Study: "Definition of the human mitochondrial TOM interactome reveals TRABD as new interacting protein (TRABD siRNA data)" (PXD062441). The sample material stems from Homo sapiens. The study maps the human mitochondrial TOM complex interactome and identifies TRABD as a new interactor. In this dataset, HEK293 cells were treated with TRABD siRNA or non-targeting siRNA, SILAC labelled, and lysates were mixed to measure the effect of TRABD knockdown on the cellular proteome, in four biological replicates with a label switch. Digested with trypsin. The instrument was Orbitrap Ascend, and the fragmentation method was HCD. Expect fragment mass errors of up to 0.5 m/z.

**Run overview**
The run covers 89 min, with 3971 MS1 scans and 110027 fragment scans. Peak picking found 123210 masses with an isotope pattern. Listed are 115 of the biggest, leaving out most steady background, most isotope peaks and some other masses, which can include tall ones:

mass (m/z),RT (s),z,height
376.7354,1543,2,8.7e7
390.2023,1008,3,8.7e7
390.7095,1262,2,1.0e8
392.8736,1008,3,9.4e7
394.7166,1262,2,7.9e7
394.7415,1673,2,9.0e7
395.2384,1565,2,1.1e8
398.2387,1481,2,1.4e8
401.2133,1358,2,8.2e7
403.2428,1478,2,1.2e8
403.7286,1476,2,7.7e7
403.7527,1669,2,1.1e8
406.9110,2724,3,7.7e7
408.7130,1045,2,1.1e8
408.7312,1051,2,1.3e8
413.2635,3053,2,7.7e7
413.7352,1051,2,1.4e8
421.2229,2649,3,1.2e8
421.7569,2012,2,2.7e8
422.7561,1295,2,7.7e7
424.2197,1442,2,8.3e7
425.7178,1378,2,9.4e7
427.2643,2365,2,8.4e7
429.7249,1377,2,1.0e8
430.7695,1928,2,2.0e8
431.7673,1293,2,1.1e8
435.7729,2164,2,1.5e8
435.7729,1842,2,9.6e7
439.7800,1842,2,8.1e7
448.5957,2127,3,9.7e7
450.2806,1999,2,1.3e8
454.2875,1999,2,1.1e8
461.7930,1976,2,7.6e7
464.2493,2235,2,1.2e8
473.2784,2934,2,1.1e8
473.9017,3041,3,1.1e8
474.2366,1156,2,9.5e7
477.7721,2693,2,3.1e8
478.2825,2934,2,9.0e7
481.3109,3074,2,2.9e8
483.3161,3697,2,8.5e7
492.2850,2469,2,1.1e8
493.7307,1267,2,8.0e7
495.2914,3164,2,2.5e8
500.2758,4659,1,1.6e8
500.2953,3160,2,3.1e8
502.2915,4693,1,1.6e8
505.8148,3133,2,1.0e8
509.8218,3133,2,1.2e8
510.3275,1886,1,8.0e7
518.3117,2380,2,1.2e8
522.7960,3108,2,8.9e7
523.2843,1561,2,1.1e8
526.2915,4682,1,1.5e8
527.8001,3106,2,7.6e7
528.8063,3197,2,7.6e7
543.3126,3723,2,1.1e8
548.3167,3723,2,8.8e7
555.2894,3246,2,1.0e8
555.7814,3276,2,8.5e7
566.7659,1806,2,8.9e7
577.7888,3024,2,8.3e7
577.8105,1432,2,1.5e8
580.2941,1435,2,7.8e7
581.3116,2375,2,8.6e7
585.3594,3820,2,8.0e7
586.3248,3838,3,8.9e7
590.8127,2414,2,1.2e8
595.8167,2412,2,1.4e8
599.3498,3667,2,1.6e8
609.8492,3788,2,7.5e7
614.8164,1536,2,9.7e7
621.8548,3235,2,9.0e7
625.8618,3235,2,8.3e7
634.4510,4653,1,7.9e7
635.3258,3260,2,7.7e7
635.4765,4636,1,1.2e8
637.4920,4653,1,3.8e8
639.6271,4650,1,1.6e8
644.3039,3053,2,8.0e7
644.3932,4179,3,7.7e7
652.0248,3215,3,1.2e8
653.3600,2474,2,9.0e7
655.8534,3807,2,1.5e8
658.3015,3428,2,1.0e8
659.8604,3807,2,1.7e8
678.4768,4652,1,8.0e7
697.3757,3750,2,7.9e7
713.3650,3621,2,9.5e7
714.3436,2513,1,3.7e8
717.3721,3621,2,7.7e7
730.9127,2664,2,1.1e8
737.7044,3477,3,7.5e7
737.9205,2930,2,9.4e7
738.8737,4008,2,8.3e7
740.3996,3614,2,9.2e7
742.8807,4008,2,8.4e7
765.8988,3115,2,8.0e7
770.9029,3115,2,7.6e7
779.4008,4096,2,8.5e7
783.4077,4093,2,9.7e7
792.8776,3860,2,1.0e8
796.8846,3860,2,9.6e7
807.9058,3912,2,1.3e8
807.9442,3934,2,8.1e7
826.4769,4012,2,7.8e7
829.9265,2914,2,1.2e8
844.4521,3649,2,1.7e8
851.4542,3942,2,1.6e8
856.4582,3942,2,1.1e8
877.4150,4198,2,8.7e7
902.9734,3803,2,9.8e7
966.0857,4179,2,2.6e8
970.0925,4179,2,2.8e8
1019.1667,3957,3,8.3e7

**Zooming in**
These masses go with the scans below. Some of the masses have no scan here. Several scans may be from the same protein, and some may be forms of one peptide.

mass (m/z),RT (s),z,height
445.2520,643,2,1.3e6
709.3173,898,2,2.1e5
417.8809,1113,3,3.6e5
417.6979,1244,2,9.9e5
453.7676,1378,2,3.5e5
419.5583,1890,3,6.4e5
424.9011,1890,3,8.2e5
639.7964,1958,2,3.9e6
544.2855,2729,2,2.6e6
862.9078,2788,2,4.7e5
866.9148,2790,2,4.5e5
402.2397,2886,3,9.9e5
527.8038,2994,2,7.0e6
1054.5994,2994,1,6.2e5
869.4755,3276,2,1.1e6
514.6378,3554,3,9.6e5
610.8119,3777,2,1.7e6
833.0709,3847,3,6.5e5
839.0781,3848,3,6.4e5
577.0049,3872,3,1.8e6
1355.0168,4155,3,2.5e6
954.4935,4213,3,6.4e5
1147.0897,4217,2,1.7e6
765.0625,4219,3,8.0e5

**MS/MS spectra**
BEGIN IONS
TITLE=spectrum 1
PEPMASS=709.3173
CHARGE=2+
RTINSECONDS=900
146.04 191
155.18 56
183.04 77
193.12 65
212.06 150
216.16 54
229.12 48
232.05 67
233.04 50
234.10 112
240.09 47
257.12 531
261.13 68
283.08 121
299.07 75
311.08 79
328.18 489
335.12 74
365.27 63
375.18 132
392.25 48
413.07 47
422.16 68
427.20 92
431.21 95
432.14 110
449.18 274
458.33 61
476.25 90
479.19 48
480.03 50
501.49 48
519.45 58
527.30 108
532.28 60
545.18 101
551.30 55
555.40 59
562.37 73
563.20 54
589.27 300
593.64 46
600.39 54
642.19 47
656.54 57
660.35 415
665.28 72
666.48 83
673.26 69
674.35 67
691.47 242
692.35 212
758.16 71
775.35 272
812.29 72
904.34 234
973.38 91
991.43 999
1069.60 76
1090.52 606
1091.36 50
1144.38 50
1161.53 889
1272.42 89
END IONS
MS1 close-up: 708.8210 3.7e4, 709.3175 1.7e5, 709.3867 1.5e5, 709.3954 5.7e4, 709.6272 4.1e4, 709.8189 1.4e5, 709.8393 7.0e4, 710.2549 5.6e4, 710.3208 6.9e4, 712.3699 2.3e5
What each peak is: 232.05 (y2 +GR); 532.28 (y5 +GNE); 589.27 (y6 +G); 660.35 (y7 +A); 775.35 (y8 +D); 904.34 (y9 +E); 991.43 (y10 +S); 1090.52 (y11 +V); 1161.53 (y12 +A); 257.12 (b2 +[Carbamidomethyl]-AQ); 328.18 (b3 +A); 427.20 (b4 +V); 973.38 (y10-H2O); 240.09 (b2-NH3); 311.08 (b3-NH3); 812.29 (b8-NH3); 229.12 (a2); 1091.36 (y11 isotope)
Potential peptides:
* [Carbamidomethyl]-AQAVSEDAGGNEGR (confidence 65%)

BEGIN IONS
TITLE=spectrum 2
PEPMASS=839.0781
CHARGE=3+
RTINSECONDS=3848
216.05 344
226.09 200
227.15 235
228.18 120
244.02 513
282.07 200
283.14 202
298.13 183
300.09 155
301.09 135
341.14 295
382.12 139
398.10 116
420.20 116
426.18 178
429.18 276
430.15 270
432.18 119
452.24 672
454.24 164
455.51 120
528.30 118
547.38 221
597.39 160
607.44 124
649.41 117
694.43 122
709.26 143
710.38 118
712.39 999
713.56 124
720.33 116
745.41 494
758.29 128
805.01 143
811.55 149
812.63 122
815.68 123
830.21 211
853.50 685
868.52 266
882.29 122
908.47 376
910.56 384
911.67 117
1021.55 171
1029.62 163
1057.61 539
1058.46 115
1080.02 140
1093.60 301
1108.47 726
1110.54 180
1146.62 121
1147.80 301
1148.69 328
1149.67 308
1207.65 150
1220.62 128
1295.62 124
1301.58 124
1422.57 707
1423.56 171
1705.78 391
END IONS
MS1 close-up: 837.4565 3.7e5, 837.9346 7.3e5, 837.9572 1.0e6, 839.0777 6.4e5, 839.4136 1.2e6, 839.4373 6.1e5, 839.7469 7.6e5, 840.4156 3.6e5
What each peak is: 226.09 (y2 +AK[Label:13C(6)15N(2)]); 452.24 (y4 +PE); 712.39 (y6 +PY); 811.55 (y7 +V); 868.52 (y8 +G); 1093.60 (y10 +PQ); 547.38 (y10++); 1295.62 (y12 +SD); 1146.62 (y20++); 597.39 (b5); 420.20 (b7++ +LE); 910.56 (b8 +A); 1057.61 (b9 +F); 1220.62 (b10 +Y); 1422.57 (b12 +SD); 694.43 (y6-H2O); 815.68 (b14-H2O++); 1029.62 (a9); 713.56 (y6 isotope); 911.67 (b8 isotope); 1058.46 (b9 isotope); 1423.56 (b12 isotope)
Potential peptides:
* R[Label:13C(6)15N(4)]GPFELEAFYSDPQGVPYPEAK[Label:13C(6)15N(2)] (confidence 99%)

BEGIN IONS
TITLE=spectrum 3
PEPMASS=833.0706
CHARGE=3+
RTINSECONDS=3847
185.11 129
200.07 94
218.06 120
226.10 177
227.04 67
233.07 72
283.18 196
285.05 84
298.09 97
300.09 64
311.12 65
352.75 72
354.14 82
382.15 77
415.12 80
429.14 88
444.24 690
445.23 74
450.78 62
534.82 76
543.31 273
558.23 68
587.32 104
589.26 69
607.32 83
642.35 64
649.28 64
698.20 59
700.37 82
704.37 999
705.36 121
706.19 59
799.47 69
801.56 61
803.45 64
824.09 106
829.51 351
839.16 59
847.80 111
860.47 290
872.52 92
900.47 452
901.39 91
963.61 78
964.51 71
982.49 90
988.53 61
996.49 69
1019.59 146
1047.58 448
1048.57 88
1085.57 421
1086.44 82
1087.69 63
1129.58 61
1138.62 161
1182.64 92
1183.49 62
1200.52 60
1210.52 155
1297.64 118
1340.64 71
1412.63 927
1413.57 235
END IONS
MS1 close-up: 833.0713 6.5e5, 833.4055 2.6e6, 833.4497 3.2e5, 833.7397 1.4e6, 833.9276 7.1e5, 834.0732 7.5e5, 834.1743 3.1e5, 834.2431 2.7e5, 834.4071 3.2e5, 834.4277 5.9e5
What each peak is: 218.06 (y2 +AK); 444.24 (y4 +PE); 607.32 (y5 +Y); 704.37 (y6 +P); 352.75 (y6++); 803.45 (y7 +V); 860.47 (y8 +G); 988.53 (y9 +Q); 1085.57 (y10 +P); 543.31 (y10++); 1200.52 (y11 +D); 799.47 (y14++ +FYS); 311.12 (b3 +RGP); 587.32 (b5 +FE); 700.37 (b6 +L); 829.51 (b7 +E); 415.12 (b7++); 900.47 (b8 +A); 450.78 (b8++); 1047.58 (b9 +F); 1210.52 (b10 +Y); 1297.64 (b11 +S); 649.28 (b11++); 1412.63 (b12 +D); 847.80 (b15++ +PQG); 200.07 (y2-H2O); 589.26 (y5-H2O); 283.18 (a3); 872.52 (a8); 1019.59 (a9); 1182.64 (a10 or y11-H2O); 445.23 (y4 isotope); 705.36 (y6 isotope); 901.39 (b8 isotope); 1048.57 (b9 isotope); 1086.44 (y10 isotope); 1413.57 (b12 isotope)
Potential peptides:
* RGPFELEAFYSDPQGVPYPEAK (confidence 99%)

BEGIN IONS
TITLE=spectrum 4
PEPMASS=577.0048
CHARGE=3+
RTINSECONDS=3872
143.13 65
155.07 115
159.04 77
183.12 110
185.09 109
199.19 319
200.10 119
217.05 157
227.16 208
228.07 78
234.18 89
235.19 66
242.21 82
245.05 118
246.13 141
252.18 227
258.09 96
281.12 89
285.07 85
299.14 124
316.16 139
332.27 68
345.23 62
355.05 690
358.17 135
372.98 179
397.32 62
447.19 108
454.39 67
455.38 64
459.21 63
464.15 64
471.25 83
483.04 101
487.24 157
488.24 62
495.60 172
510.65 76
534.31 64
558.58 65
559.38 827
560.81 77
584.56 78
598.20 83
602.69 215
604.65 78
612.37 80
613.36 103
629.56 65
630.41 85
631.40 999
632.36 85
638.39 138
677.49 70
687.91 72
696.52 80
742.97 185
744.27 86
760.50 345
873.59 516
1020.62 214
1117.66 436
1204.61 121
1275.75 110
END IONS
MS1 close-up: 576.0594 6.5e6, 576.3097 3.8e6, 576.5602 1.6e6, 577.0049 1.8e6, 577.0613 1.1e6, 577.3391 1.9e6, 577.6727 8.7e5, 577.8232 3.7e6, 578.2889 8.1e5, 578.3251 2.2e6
What each peak is: 185.09 (y1 +R[Label:13C(6)15N(4)]); 397.32 (y3 +LV); 534.31 (y4 +H); 631.40 (y5 +P); 316.16 (y5++); 760.50 (y6 +E); 873.59 (y7 +L); 1020.62 (y8 +F); 1117.66 (y9 +P); 559.38 (y9++); 1204.61 (y10 +S); 602.69 (y10++); 1275.75 (y11 +A); 638.39 (y11++); 687.91 (y12++ +V); 459.21 (y12+++); 227.16 (b2 +LL); 454.39 (b4 +QV); 612.37 (b6 +AS); 598.20 (b11++); 613.36 (y5-H2O); 629.56 (y11-H2O++); 742.97 (y13-H2O++); 199.19 (a2); 355.05 (b7++ or b3); 632.36 (y5 isotope)
Potential peptides:
* LLQVASPFLEPHLVR[Label:13C(6)15N(4)] (confidence 99%)

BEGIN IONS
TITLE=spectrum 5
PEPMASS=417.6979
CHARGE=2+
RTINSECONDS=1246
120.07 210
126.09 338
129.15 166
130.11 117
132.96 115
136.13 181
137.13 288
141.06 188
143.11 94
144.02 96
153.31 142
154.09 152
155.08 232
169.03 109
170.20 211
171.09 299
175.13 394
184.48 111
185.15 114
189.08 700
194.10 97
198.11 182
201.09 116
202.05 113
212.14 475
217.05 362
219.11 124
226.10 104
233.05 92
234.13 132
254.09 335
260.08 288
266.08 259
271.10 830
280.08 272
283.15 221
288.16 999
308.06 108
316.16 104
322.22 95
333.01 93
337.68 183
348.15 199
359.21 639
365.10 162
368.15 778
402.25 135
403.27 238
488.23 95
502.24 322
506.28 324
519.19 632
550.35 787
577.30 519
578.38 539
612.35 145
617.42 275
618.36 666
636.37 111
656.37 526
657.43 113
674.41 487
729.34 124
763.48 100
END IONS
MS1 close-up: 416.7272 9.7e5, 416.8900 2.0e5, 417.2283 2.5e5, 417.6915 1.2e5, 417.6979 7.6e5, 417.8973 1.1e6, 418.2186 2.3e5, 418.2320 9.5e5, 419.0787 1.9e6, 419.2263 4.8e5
What each peak is: 155.08 (y1 +K[Label:13C(6)15N(2)]); 212.14 (y2 +G); 359.21 (y3 +F); 519.19 (y4 +C[Carbamidomethyl]); 260.08 (y4++); 618.36 (y5 +V); 217.05 (b2 +SE); 316.16 (b3 +V); 137.13 (y1-H2O); 194.10 (y2-H2O); 729.34 (y6-H2O); 189.08 (a2); 288.16 (a3); 120.07 (imm F)
Potential peptides:
* SEVC[Carbamidomethyl]FGK[Label:13C(6)15N(2)] (confidence 99%)

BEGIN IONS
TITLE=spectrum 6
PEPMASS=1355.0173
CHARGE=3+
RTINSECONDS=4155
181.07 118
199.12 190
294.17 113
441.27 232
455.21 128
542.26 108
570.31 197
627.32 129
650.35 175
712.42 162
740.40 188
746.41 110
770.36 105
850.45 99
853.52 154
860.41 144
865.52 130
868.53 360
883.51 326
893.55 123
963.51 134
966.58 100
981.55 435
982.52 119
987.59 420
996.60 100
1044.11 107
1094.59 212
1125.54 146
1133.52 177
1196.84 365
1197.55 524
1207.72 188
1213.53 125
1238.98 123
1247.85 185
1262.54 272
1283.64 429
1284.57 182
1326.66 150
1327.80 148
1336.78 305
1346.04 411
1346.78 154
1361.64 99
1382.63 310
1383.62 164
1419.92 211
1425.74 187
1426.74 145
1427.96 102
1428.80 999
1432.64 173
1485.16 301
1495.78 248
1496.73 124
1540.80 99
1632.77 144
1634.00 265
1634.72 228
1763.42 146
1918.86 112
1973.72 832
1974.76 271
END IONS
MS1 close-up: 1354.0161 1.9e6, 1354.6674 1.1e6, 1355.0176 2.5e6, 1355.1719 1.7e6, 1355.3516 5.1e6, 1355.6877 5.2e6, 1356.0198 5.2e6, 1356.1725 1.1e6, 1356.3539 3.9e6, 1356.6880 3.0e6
What each peak is: 455.21 (y3 +HYK[Label:13C(6)15N(2)]); 746.41 (y5 +YQ); 860.41 (y6 +N); 1133.52 (y8 +C[Carbamidomethyl]L); 1262.54 (y9 +E); 1361.64 (y10 +V); 1432.64 (y11 +A); 1634.72 (y13 +SD); 1973.72 (y16 +PLE); 987.59 (y16++); 1044.11 (y17++ +L); 1336.78 (y23++); 1428.80 (y25++ +PS); 1485.16 (y26++ +L); 1763.42 (y31++); 1918.86 (y34++ +PTL); 853.52 (b8); 966.58 (b9 +L); 1094.59 (b10 +Q); 1207.72 (b11 +L); 199.12 (a2); 1974.76 (y16 isotope)
Potential peptides:
* IIPTLEEGLQLPSPTATSQLPLESDAVEC[Carbamidomethyl]LNYQHYK[Label:13C(6)15N(2)] (confidence 99%)

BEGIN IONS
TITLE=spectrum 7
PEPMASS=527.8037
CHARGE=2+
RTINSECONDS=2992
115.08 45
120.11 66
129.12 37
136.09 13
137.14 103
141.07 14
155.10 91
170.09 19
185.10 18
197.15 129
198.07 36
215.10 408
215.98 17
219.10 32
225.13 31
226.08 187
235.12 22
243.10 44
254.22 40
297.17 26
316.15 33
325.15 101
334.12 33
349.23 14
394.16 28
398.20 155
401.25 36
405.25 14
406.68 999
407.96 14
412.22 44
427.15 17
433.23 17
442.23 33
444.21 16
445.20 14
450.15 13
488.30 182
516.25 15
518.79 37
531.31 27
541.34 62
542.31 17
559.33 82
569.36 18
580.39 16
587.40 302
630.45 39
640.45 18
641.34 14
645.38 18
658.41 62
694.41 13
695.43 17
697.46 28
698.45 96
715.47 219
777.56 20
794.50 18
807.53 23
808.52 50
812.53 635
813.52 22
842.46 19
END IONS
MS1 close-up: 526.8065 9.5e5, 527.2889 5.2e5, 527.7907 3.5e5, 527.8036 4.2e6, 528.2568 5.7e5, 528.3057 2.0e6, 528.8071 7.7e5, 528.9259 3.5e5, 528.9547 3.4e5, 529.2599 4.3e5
What each peak is: 155.10 (y1 +K[Label:13C(6)15N(2)]); 254.22 (y2 +V); 401.25 (y3 +F); 488.30 (y4 +S); 587.40 (y5 +V); 715.47 (y6 +Q); 812.53 (y7 +P); 406.68 (y7++); 243.10 (b2 +EL); 137.14 (y1-H2O); 697.46 (y6-H2O); 698.45 (y6-NH3); 225.13 (b2-H2O); 226.08 (b2-NH3); 215.10 (a2); 518.79 (prec-H2O++); 120.11 (imm F); 813.52 (y7 isotope)
Potential peptides:
* ELPQVSFVK[Label:13C(6)15N(2)] (confidence 99%)

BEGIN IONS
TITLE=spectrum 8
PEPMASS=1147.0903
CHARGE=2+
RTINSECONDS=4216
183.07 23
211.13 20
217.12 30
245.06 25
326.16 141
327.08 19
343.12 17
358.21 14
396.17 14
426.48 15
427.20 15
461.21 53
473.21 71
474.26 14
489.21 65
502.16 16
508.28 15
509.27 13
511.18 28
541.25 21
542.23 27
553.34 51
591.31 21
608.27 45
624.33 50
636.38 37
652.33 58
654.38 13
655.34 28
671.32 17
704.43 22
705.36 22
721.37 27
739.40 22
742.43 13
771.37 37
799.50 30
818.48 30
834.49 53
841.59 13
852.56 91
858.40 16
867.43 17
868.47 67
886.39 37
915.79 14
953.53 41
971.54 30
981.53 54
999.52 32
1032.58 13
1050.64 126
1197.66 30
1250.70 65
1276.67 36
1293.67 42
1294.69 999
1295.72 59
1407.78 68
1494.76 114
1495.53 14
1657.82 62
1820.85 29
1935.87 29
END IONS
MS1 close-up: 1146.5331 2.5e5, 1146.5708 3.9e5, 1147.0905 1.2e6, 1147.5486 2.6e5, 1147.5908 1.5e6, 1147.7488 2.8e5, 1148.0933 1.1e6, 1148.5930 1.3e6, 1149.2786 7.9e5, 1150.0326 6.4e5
What each peak is: 343.12 (y3 +TGR[Label:13C(6)15N(4)]); 553.34 (y5 +PL); 654.38 (y6 +T); 852.56 (y8 +PT); 953.53 (y9 +T); 1050.64 (y10 +P); 1197.66 (y11 +F); 1294.69 (y12 +P); 1407.78 (y13 +I); 704.43 (y13++); 1494.76 (y14 +S); 1657.82 (y15 +Y); 1935.87 (y17 +DY); 245.06 (b2 +FP); 358.21 (b3 +L); 473.21 (b4 +D); 799.50 (b6 +YY); 886.39 (b7 +S); 999.52 (b8 +I); 326.16 (y3-NH3); 834.49 (y8-H2O); 1032.58 (y10-H2O); 1276.67 (y12-H2O); 868.47 (b7-H2O); 981.53 (b8-H2O); 217.12 (a2); 608.27 (a5); 771.37 (a6); 971.54 (a8); 474.26 (b4 isotope); 1295.72 (y12 isotope)
Potential peptides:
* FPLDYYSIPFPTPTTPLTGR[Label:13C(6)15N(4)] (confidence 99%)

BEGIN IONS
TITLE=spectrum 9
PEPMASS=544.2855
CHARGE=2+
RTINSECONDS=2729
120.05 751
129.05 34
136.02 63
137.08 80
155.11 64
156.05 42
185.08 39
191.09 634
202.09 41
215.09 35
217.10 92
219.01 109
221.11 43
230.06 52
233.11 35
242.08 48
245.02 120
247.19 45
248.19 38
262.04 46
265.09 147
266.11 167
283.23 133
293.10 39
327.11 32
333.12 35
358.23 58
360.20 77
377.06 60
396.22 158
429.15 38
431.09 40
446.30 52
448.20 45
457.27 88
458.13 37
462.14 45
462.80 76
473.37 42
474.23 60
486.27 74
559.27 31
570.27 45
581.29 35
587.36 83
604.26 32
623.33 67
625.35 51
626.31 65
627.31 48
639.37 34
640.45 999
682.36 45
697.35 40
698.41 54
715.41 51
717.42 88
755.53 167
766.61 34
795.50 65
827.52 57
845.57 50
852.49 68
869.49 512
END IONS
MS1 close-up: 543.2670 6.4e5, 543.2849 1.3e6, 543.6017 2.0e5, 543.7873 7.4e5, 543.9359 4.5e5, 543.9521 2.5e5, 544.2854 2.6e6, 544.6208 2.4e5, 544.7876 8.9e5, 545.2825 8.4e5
What each peak is: 155.11 (y1 +K[Label:13C(6)15N(2)]); 283.23 (y2 +Q); 396.22 (y3 +I); 640.45 (y5 +PF); 755.53 (y6 +D); 869.49 (y7 +N); 219.01 (b2 +AF); 333.12 (b3 +N); 448.20 (b4 +D); 137.08 (y1-H2O); 266.11 (y2-NH3); 852.49 (y7-NH3); 431.09 (b4-NH3); 191.09 (a2); 120.05 (imm F)
Potential peptides:
* AFNDPFIQK[Label:13C(6)15N(2)] (confidence 99%)

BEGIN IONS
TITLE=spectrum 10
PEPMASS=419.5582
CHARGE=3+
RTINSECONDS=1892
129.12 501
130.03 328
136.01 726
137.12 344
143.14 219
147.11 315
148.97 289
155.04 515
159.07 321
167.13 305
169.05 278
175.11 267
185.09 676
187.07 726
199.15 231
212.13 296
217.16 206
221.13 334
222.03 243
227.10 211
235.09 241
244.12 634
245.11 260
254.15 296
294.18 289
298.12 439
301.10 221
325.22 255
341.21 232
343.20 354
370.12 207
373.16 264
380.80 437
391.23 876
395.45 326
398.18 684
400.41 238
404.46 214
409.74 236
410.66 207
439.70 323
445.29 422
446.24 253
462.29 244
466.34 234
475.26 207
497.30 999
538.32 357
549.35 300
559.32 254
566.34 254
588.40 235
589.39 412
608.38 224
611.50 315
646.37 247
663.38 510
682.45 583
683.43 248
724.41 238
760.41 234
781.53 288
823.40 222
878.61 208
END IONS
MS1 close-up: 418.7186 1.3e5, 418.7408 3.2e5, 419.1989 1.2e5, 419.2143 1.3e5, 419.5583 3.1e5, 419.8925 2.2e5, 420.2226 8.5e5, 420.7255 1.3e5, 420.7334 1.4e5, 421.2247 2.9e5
What each peak is: 147.11 (y1 +K); 294.18 (y2 +F); 391.23 (y3 +P); 462.29 (y4 +A); 549.35 (y5 +S); 663.38 (y6 +N); 760.41 (y7 +P); 380.80 (y7++); 244.12 (b2 +KD); 341.21 (b3 +P); 497.30 (b5 +GV); 298.12 (b6++ +P); 129.12 (y1-H2O); 227.10 (b2-NH3); 398.18 (b4 or b8++)
Potential peptides:
* KDPGVPNSAPFK (confidence 99%)

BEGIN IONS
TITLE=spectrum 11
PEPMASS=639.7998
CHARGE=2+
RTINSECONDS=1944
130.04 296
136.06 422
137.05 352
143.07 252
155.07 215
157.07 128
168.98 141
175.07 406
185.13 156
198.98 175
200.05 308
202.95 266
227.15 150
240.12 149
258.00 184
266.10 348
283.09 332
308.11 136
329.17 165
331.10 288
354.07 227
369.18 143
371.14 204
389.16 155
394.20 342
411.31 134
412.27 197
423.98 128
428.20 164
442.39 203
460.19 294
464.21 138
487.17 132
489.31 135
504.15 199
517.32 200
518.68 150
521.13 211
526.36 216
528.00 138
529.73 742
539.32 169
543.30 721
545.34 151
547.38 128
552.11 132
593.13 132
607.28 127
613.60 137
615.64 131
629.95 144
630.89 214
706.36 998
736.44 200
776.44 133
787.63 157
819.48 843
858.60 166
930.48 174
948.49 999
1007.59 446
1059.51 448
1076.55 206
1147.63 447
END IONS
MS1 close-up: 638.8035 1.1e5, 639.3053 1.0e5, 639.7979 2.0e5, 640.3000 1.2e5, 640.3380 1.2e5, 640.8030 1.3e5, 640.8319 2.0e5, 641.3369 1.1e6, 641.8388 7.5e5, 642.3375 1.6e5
What each peak is: 155.07 (y1 +K[Label:13C(6)15N(2)]); 283.09 (y2 +Q); 412.27 (y3 +E); 543.30 (y4 +M); 706.36 (y5 +Y); 819.48 (y6 +L); 948.49 (y7 +E); 1076.55 (y8 +Q); 1147.63 (y9 +A); 202.95 (b2 +MA); 331.10 (b3 +Q); 460.19 (b4 +E); 736.44 (b6 +LY); 526.36 (y4-NH3); 930.48 (y7-H2O); 185.13 (b2-H2O); 175.07 (a2); 630.89 (prec-H2O++); 136.06 (imm Y)
Potential peptides:
* MAQELYMEQK[Label:13C(6)15N(2)] (confidence 99%)

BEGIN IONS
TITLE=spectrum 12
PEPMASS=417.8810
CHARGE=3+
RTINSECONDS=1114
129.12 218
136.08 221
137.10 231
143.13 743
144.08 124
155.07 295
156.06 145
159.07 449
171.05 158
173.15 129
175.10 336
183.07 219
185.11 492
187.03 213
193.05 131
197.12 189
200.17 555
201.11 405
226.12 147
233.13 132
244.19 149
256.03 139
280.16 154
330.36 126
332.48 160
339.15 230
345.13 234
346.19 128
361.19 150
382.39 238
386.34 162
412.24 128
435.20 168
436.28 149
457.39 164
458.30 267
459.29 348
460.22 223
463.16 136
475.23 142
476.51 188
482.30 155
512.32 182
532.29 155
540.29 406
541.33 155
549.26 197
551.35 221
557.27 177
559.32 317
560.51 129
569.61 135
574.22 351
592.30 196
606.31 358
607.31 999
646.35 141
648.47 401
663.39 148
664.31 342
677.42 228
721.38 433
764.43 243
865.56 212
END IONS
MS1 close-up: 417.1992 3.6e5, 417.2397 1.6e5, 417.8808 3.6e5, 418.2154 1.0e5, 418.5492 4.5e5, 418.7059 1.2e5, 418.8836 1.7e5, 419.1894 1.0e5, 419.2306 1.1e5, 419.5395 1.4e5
What each peak is: 185.11 (y1 +R[Label:13C(6)15N(4)]); 412.24 (y3 +NL); 540.29 (y4 +Q); 677.42 (y5 +H); 339.15 (y5++); 764.43 (y6 +S); 865.56 (y7 +T); 512.32 (y9++ +AS); 280.16 (y2-H2O); 541.33 (y4 isotope)
Potential peptides:
* LDASTSHQNLR[Label:13C(6)15N(4)] (confidence 99%)

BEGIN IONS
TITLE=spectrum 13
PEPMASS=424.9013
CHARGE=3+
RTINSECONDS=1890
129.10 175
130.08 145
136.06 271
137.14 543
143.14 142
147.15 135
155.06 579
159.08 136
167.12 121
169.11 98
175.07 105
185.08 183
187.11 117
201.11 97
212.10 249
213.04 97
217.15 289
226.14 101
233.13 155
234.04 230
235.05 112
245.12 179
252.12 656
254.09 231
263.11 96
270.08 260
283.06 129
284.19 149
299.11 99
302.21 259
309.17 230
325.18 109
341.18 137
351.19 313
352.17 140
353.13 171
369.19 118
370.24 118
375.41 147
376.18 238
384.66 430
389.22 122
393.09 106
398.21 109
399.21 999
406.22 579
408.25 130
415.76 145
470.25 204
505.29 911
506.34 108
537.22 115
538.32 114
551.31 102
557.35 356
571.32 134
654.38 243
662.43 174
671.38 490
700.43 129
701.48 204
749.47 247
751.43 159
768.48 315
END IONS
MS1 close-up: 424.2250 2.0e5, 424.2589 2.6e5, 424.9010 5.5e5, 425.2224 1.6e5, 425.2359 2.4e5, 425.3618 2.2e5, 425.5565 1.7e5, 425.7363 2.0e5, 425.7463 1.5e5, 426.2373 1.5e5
What each peak is: 155.06 (y1 +K[Label:13C(6)15N(2)]); 302.21 (y2 +F); 399.21 (y3 +P); 470.25 (y4 +A); 557.35 (y5 +S); 671.38 (y6 +N); 768.48 (y7 +P); 384.66 (y7++); 252.12 (b2 +K[Label:13C(6)15N(2)]D); 175.07 (b3++ +P); 406.22 (b4 +G); 505.29 (b5 +V); 137.14 (y1-H2O); 284.19 (y2-H2O); 389.22 (b4-NH3); 506.34 (b5 isotope)
Potential peptides:
* K[Label:13C(6)15N(2)]DPGVPNSAPFK[Label:13C(6)15N(2)] (confidence 99%)

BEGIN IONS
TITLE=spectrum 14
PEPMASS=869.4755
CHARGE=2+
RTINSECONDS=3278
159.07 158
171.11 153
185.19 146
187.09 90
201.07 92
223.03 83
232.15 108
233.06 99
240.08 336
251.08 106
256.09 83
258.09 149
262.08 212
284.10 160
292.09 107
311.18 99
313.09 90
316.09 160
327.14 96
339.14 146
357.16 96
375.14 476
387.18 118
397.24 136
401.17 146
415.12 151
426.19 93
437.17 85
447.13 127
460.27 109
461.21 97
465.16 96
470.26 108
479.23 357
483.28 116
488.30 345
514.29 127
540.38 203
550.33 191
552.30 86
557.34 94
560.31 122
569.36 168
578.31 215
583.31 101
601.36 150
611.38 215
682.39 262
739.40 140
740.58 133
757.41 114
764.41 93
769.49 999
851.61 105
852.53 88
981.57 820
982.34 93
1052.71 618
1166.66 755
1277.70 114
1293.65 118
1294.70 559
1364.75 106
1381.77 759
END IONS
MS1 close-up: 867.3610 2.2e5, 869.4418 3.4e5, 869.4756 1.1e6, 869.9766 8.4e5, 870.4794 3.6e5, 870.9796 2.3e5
What each peak is: 185.19 (y1 +R[Label:13C(6)15N(4)]); 256.09 (y2 +A); 483.28 (y4 +NI); 540.38 (y5 +G); 611.38 (y6 +A); 682.39 (y7 +A); 769.49 (y8 +S); 981.57 (y10 +IV); 1052.71 (y11 +A); 1166.66 (y12 +N); 1294.70 (y13 +Q); 1381.77 (y14 +S); 171.11 (b2 +VA); 258.09 (b3 +S); 357.16 (b4 +V); 757.41 (b8); 1277.70 (y13-NH3); 1364.75 (y14-NH3); 240.08 (b3-H2O); 339.14 (b4-H2O); 426.19 (b5-H2O); 739.40 (b8-H2O)
Potential peptides:
* VASVSQNAIVSAAGNIAR[Label:13C(6)15N(4)] (confidence 99%)

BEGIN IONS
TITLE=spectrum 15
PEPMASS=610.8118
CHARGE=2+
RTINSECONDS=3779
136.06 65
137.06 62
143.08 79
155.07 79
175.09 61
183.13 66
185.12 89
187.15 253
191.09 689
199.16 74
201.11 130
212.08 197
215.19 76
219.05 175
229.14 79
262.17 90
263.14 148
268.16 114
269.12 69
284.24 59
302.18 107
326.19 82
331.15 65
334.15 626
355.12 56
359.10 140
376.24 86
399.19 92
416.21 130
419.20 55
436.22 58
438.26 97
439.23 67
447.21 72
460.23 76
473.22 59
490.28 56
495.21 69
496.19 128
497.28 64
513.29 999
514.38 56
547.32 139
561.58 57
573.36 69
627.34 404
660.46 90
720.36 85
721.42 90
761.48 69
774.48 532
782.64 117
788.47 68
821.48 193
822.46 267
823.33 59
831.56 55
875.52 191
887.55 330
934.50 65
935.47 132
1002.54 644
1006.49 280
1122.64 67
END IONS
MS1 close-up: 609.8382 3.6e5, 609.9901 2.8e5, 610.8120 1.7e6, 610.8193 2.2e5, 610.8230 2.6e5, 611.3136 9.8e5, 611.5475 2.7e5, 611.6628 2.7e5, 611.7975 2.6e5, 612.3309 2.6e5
What each peak is: 155.07 (y1 +K[Label:13C(6)15N(2)]); 302.18 (y2 +F); 416.21 (y3 +N); 513.29 (y4 +P); 627.34 (y5 +N); 774.48 (y6 +F); 887.55 (y7 +L); 1002.54 (y8 +D); 219.05 (b2 +AF); 334.15 (b3 +D); 447.21 (b4 +L); 284.24 (y2-H2O); 399.19 (y3-NH3); 495.21 (y4-H2O); 496.19 (y4-NH3); 201.11 (b2-H2O); 788.47 (b7-NH3); 191.09 (a2); 419.20 (a4); 514.38 (y4 isotope)
Potential peptides:
* AFDLFNPNFK[Label:13C(6)15N(2)] (confidence 99%)

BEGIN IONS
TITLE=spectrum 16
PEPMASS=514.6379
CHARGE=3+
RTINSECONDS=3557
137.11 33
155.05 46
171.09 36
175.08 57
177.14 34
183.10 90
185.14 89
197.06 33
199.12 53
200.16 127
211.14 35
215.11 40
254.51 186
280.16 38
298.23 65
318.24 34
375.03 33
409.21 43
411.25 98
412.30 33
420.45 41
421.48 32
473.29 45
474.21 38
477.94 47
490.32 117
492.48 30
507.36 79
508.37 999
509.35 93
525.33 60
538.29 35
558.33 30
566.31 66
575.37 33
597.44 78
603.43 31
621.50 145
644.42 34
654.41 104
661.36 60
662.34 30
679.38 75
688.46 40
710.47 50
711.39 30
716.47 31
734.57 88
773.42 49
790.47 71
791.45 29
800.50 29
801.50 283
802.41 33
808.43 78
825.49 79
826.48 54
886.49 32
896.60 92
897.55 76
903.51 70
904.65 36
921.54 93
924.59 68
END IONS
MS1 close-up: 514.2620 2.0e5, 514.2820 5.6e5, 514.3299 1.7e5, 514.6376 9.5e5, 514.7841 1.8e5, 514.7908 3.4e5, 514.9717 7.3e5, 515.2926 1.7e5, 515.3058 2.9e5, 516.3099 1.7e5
What each peak is: 185.14 (y1 +R[Label:13C(6)15N(4)]); 298.23 (y2 +L); 411.25 (y3 +I); 621.50 (y5 +LP); 734.57 (y6 +L); 808.43 (b7); 921.54 (b8 +L); 566.31 (b10++ +LP); 603.43 (y5-H2O); 661.36 (b6-H2O); 254.51 (b4++ or y4++); 490.32 (b4-H2O or y4-H2O); 508.37 (y4 or b4); 412.30 (y3 isotope)
Potential peptides:
* ELK[Label:13C(6)15N(2)]ENGELLPILR[Label:13C(6)15N(4)] (confidence 99%)

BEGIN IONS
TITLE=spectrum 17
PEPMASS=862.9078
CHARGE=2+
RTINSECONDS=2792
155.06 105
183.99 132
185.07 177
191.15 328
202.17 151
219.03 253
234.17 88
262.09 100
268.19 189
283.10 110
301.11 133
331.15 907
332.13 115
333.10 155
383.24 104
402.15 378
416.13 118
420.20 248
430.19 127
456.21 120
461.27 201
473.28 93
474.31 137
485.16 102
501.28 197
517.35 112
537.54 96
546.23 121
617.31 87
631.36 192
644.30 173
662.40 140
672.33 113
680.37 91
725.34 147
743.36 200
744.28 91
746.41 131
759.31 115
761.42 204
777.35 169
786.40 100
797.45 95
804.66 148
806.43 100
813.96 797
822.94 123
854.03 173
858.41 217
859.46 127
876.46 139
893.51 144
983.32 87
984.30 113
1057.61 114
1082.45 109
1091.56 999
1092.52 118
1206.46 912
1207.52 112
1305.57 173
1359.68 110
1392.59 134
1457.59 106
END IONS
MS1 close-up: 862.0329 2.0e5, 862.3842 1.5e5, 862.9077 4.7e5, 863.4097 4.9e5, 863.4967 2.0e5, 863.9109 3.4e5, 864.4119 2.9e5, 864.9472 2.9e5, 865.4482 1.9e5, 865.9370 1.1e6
What each peak is: 234.17 (y2 +SK); 331.15 (y3 +P); 430.19 (y4 +V); 517.35 (y5 +S); 631.36 (y6 +N); 746.41 (y7 +D); 893.51 (y8 +F); 1091.56 (y10 +PT); 546.23 (y10++); 1206.46 (y11 +D); 1305.57 (y12 +V); 1392.59 (y13 +S); 219.03 (b2 +AF); 333.10 (b3 +N); 420.20 (b4 +S); 876.46 (y8-NH3); 402.15 (b4-H2O); 501.28 (b5-H2O); 617.31 (b6-NH3); 191.15 (a2); 854.03 (prec-H2O++); 1092.52 (y10 isotope); 1207.52 (y11 isotope)
Potential peptides:
* AFNSVDPTFDNSVPSK (confidence 99%)

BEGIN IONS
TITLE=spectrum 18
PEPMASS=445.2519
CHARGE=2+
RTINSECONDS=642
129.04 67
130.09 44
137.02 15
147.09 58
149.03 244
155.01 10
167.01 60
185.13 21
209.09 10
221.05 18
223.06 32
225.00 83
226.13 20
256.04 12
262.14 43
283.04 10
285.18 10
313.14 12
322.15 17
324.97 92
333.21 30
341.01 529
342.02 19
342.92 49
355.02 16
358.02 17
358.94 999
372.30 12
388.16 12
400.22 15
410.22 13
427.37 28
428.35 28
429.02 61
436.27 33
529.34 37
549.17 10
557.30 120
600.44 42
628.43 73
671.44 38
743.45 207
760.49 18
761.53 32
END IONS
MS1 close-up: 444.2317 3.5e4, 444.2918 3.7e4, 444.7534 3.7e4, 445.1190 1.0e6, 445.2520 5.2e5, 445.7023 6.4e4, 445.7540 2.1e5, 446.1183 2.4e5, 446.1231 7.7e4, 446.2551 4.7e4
What each peak is: 147.09 (y1 +K); 262.14 (y2 +D); 428.35 (b4); 628.43 (b6 +SL); 743.45 (b7 +D); 129.04 (y1-H2O); 600.44 (a6); 436.27 (prec-H2O++)
Potential peptides:
* LINSSLDK (confidence 60%)
* SKDLLADK (confidence 15%)
More than one peptide fits the precursor and some of the fragments.

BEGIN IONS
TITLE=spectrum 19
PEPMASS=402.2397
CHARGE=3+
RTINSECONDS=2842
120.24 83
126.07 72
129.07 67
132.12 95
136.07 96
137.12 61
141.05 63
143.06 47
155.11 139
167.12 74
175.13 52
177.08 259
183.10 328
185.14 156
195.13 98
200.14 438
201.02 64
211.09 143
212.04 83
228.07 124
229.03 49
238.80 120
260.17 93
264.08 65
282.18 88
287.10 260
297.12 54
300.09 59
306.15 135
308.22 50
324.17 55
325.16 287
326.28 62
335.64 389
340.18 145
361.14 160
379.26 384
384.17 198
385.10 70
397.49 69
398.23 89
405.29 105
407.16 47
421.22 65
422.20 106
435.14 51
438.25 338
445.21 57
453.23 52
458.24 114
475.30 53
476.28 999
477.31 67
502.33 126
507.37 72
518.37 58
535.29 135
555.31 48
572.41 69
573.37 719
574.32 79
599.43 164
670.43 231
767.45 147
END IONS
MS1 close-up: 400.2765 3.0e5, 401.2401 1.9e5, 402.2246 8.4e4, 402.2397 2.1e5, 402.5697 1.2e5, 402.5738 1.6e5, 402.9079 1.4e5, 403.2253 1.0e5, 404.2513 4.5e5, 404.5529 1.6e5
What each peak is: 185.14 (y1 +R[Label:13C(6)15N(4)]); 282.18 (y2 +P); 379.26 (y3 +P); 476.28 (y4 +P); 238.80 (y4++); 573.37 (y5 +P); 287.10 (y5++); 670.43 (y6 +P); 335.64 (y6++); 767.45 (y7 +P); 384.17 (y7++); 228.07 (b2 +NL); 325.16 (b3 +P); 438.25 (b4 +L); 535.29 (b5 +P); 167.12 (y1-H2O); 458.24 (y4-H2O); 211.09 (b2-NH3); 421.22 (b4-NH3); 453.23 (b9-H2O++); 200.14 (a2); 297.12 (a3); 477.31 (y4 isotope); 574.32 (y5 isotope)
Potential peptides:
* NLPLPPPPPPR[Label:13C(6)15N(4)] (confidence 99%)

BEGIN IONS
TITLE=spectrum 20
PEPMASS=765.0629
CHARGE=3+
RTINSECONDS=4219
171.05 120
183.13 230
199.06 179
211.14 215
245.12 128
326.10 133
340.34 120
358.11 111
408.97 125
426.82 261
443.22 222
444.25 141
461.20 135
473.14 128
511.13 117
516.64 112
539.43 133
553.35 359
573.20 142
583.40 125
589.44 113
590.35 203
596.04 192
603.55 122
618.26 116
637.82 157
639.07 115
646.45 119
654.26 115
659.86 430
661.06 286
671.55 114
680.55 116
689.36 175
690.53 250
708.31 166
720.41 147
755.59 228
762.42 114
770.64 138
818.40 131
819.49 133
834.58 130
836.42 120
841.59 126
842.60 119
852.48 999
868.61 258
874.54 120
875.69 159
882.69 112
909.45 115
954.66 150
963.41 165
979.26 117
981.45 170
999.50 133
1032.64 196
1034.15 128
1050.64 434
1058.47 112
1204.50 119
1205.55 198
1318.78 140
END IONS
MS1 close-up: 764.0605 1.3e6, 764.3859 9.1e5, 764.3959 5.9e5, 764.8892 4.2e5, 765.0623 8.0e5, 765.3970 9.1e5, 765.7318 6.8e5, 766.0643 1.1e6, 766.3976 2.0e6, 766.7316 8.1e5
The same neutral mass as scan 8, at another charge and at about the same time. Shared peaks include that scan's b2, b3, b4, b8, y5, y6, y8 and y10.
What each peak is: 553.35 (y5); 654.26 (y6 +T); 755.59 (y7 +T); 852.48 (y8 +P); 426.82 (y8++); 1050.64 (y10 +PT); 245.12 (b2 +FP); 358.11 (b3 +L); 473.14 (b4 +D); 999.50 (b8); 326.10 (y3-NH3); 834.58 (y8-H2O); 618.26 (b5-H2O); 981.45 (b8-H2O)
Potential peptides:
* FPLDYYSIPFPTPTTPLTGR[Label:13C(6)15N(4)] (confidence 90%)

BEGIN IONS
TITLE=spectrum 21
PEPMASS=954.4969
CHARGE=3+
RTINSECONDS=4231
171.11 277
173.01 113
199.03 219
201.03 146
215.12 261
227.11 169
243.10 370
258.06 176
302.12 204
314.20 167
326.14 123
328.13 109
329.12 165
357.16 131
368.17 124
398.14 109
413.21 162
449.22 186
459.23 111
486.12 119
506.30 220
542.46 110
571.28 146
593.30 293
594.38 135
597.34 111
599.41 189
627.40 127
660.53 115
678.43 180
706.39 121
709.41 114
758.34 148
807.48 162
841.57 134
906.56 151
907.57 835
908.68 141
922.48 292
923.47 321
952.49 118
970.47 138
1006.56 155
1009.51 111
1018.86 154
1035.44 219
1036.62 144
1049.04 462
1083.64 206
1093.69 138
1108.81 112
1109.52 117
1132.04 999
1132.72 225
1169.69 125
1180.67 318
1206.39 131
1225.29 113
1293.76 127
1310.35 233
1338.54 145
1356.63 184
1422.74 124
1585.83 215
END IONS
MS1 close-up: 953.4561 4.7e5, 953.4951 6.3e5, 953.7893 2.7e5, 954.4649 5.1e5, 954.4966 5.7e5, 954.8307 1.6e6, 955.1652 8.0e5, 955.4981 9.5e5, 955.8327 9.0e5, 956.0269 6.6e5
What each peak is: 302.12 (y2 +FK[Label:13C(6)15N(2)]); 449.22 (y3 +F); 709.41 (y5 +FL); 907.57 (y7 +PT); 1006.56 (y8 +V); 1093.69 (y9 +S); 1180.67 (y10 +S); 1293.76 (y11 +I); 1422.74 (y12 +E); 1585.83 (y13 +Y); 1083.64 (y18++); 1132.04 (y19++ +P); 1310.35 (y23++); 243.10 (b2 +LE); 314.20 (b3 +A); 599.41 (b6 +EGV); 841.57 (b15++); 678.43 (b7-H2O); 906.56 (b9-H2O); 215.12 (a2); 807.48 (b8-H2O or y21+++); 908.68 (y7 isotope)
Potential peptides:
* LEAEGVPEVSEK[Label:13C(6)15N(2)]YEISSVPTFLFFK[Label:13C(6)15N(2)] (confidence 99%)

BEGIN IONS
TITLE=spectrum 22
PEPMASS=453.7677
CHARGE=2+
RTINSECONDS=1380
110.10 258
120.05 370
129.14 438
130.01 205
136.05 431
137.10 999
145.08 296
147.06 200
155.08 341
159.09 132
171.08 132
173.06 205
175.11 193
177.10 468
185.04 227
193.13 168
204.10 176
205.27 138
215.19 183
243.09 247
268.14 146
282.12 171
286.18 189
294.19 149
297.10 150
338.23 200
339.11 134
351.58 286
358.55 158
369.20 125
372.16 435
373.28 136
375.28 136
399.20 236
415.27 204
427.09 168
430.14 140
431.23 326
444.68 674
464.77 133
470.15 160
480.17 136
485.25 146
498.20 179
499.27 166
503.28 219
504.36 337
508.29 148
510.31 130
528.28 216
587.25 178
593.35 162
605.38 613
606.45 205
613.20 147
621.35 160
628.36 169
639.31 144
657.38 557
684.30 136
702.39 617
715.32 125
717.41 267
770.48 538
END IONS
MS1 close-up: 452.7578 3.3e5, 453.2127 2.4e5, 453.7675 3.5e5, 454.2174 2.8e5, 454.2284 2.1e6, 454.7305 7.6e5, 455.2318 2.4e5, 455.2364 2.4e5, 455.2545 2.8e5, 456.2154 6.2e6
What each peak is: 155.08 (y1 +K[Label:13C(6)15N(2)]); 286.18 (y2 +M); 399.20 (y3 +L); 528.28 (y4 +E); 657.38 (y5 +E); 770.48 (y6 +L); 508.29 (b4); 621.35 (b5 +L); 137.10 (y1-H2O); 268.14 (y2-H2O); 510.31 (y4-H2O); 639.31 (y5-H2O); 444.68 (prec-H2O++)
Potential peptides:
* K[Label:13C(6)15N(2)]LEELMK[Label:13C(6)15N(2)] (confidence 90%)
* K[Label:13C(6)15N(2)]IEELMK[Label:13C(6)15N(2)] (confidence 5%)
I/L variants: identical fragment masses.

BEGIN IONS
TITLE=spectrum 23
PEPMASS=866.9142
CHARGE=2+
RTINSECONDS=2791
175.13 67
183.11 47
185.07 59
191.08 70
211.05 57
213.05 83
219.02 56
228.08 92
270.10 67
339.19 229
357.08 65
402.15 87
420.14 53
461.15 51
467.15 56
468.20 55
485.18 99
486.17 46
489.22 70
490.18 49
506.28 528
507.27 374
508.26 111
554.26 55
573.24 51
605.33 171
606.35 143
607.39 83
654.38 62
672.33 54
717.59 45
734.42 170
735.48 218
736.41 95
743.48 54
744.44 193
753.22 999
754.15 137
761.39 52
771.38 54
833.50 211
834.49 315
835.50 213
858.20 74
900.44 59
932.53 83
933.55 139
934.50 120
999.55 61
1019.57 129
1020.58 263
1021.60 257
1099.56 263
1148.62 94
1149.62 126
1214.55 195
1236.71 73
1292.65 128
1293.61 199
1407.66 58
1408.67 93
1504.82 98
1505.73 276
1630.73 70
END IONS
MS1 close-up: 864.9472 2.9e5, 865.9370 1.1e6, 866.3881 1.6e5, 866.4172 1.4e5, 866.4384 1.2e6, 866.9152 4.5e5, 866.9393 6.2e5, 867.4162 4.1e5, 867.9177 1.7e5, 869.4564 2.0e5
Compared with scan 17, this peptide measures about 8.01 Da heavier. Shared peaks include scan 17's b2 and b4. Moved by the same mass: that scan's y3 to 339.19, y10 to 1099.56, y11 to 1214.55.
What each peak is: 339.19 (y3 +PSK[Label:13C(6)15N(2)]); 1099.56 (y10); 1214.55 (y11 +D); 219.02 (b2 +AF); 420.14 (b4 +NS); 402.15 (b4-H2O); 191.08 (a2)
Potential peptides:
* AFNSVDPTFDNSVPSK[Label:13C(6)15N(2)] (confidence 65%)

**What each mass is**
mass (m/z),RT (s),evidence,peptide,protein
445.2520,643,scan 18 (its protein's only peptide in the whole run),LINSSLDK (uncertain),"LMNTD1, if the peptide is right (rests on one peptide)"
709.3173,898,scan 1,[Carbamidomethyl]-AQAVSEDAGGNEGR (uncertain),"EIF3B, if the peptide is right"
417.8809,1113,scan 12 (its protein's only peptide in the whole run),LDASTSHQNLR[Label:13C(6)15N(4)],FSD1 (rests on one peptide)
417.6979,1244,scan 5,SEVC[Carbamidomethyl]FGK[Label:13C(6)15N(2)],GNL3
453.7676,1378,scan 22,K[Label:13C(6)15N(2)]LEELMK[Label:13C(6)15N(2)],HSPH1 (or a close relative)
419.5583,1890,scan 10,KDPGVPNSAPFK,GNL3
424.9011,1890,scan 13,K[Label:13C(6)15N(2)]DPGVPNSAPFK[Label:13C(6)15N(2)],GNL3
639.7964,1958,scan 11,MAQELYMEQK[Label:13C(6)15N(2)],EIF3B
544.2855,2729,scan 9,AFNDPFIQK[Label:13C(6)15N(2)],HSPH1
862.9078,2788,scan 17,AFNSVDPTFDNSVPSK,DNAJC2
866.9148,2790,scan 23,AFNSVDPTFDNSVPSK[Label:13C(6)15N(2)] (uncertain),"DNAJC2, if the peptide is right"
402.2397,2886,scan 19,NLPLPPPPPPR[Label:13C(6)15N(4)],HNRNPK
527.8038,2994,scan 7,ELPQVSFVK[Label:13C(6)15N(2)],GLRX3
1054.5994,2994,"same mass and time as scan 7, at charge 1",ELPQVSFVK[Label:13C(6)15N(2)],GLRX3
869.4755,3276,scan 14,VASVSQNAIVSAAGNIAR[Label:13C(6)15N(4)],NUP155
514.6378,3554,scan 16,ELK[Label:13C(6)15N(2)]ENGELLPILR[Label:13C(6)15N(4)],GLRX3
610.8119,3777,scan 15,AFDLFNPNFK[Label:13C(6)15N(2)],MRPS23
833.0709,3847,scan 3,RGPFELEAFYSDPQGVPYPEAK,HSPH1
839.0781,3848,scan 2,R[Label:13C(6)15N(4)]GPFELEAFYSDPQGVPYPEAK[Label:13C(6)15N(2)],HSPH1
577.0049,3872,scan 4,LLQVASPFLEPHLVR[Label:13C(6)15N(4)],NUP155
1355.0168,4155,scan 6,IIPTLEEGLQLPSPTATSQLPLESDAVEC[Carbamidomethyl]LNYQHYK[Label:13C(6)15N(2)],HNRNPK
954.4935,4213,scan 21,LEAEGVPEVSEK[Label:13C(6)15N(2)]YEISSVPTFLFFK[Label:13C(6)15N(2)],GLRX3
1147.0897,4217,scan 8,FPLDYYSIPFPTPTTPLTGR[Label:13C(6)15N(4)],UBAP2L
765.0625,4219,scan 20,FPLDYYSIPFPTPTTPLTGR[Label:13C(6)15N(4)],UBAP2L

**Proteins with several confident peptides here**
- Scans 2, 3, 9 and 22: 3 peptides of Heat shock protein 105 kDa (HSPH1, Q92598). These scans cover residues 74-82, 437-458 and 691-697 of its 858 residues. 1 of the peptides could also come from a close relative.
- Scans 4 and 14: 2 peptides of Nuclear pore complex protein Nup155 (NUP155, O75694). These scans cover residues 315-332 and 1052-1066 of its 1391 residues.
- Scans 5, 10 and 13: 2 peptides of Guanine nucleotide-binding protein-like 3 (GNL3, Q9BVP2). These scans cover residues 46-57 and 231-237 of its 549 residues.
- Scans 6 and 19: 2 peptides of Heterogeneous nuclear ribonucleoprotein K (HNRNPK, P61978). These scans cover residues 104-139 and 306-316 of its 463 residues.
- Scans 7, 16 and 21: 3 peptides of Glutaredoxin-3 (GLRX3, O76003). These scans cover residues 59-92 and 320-332 of its 335 residues.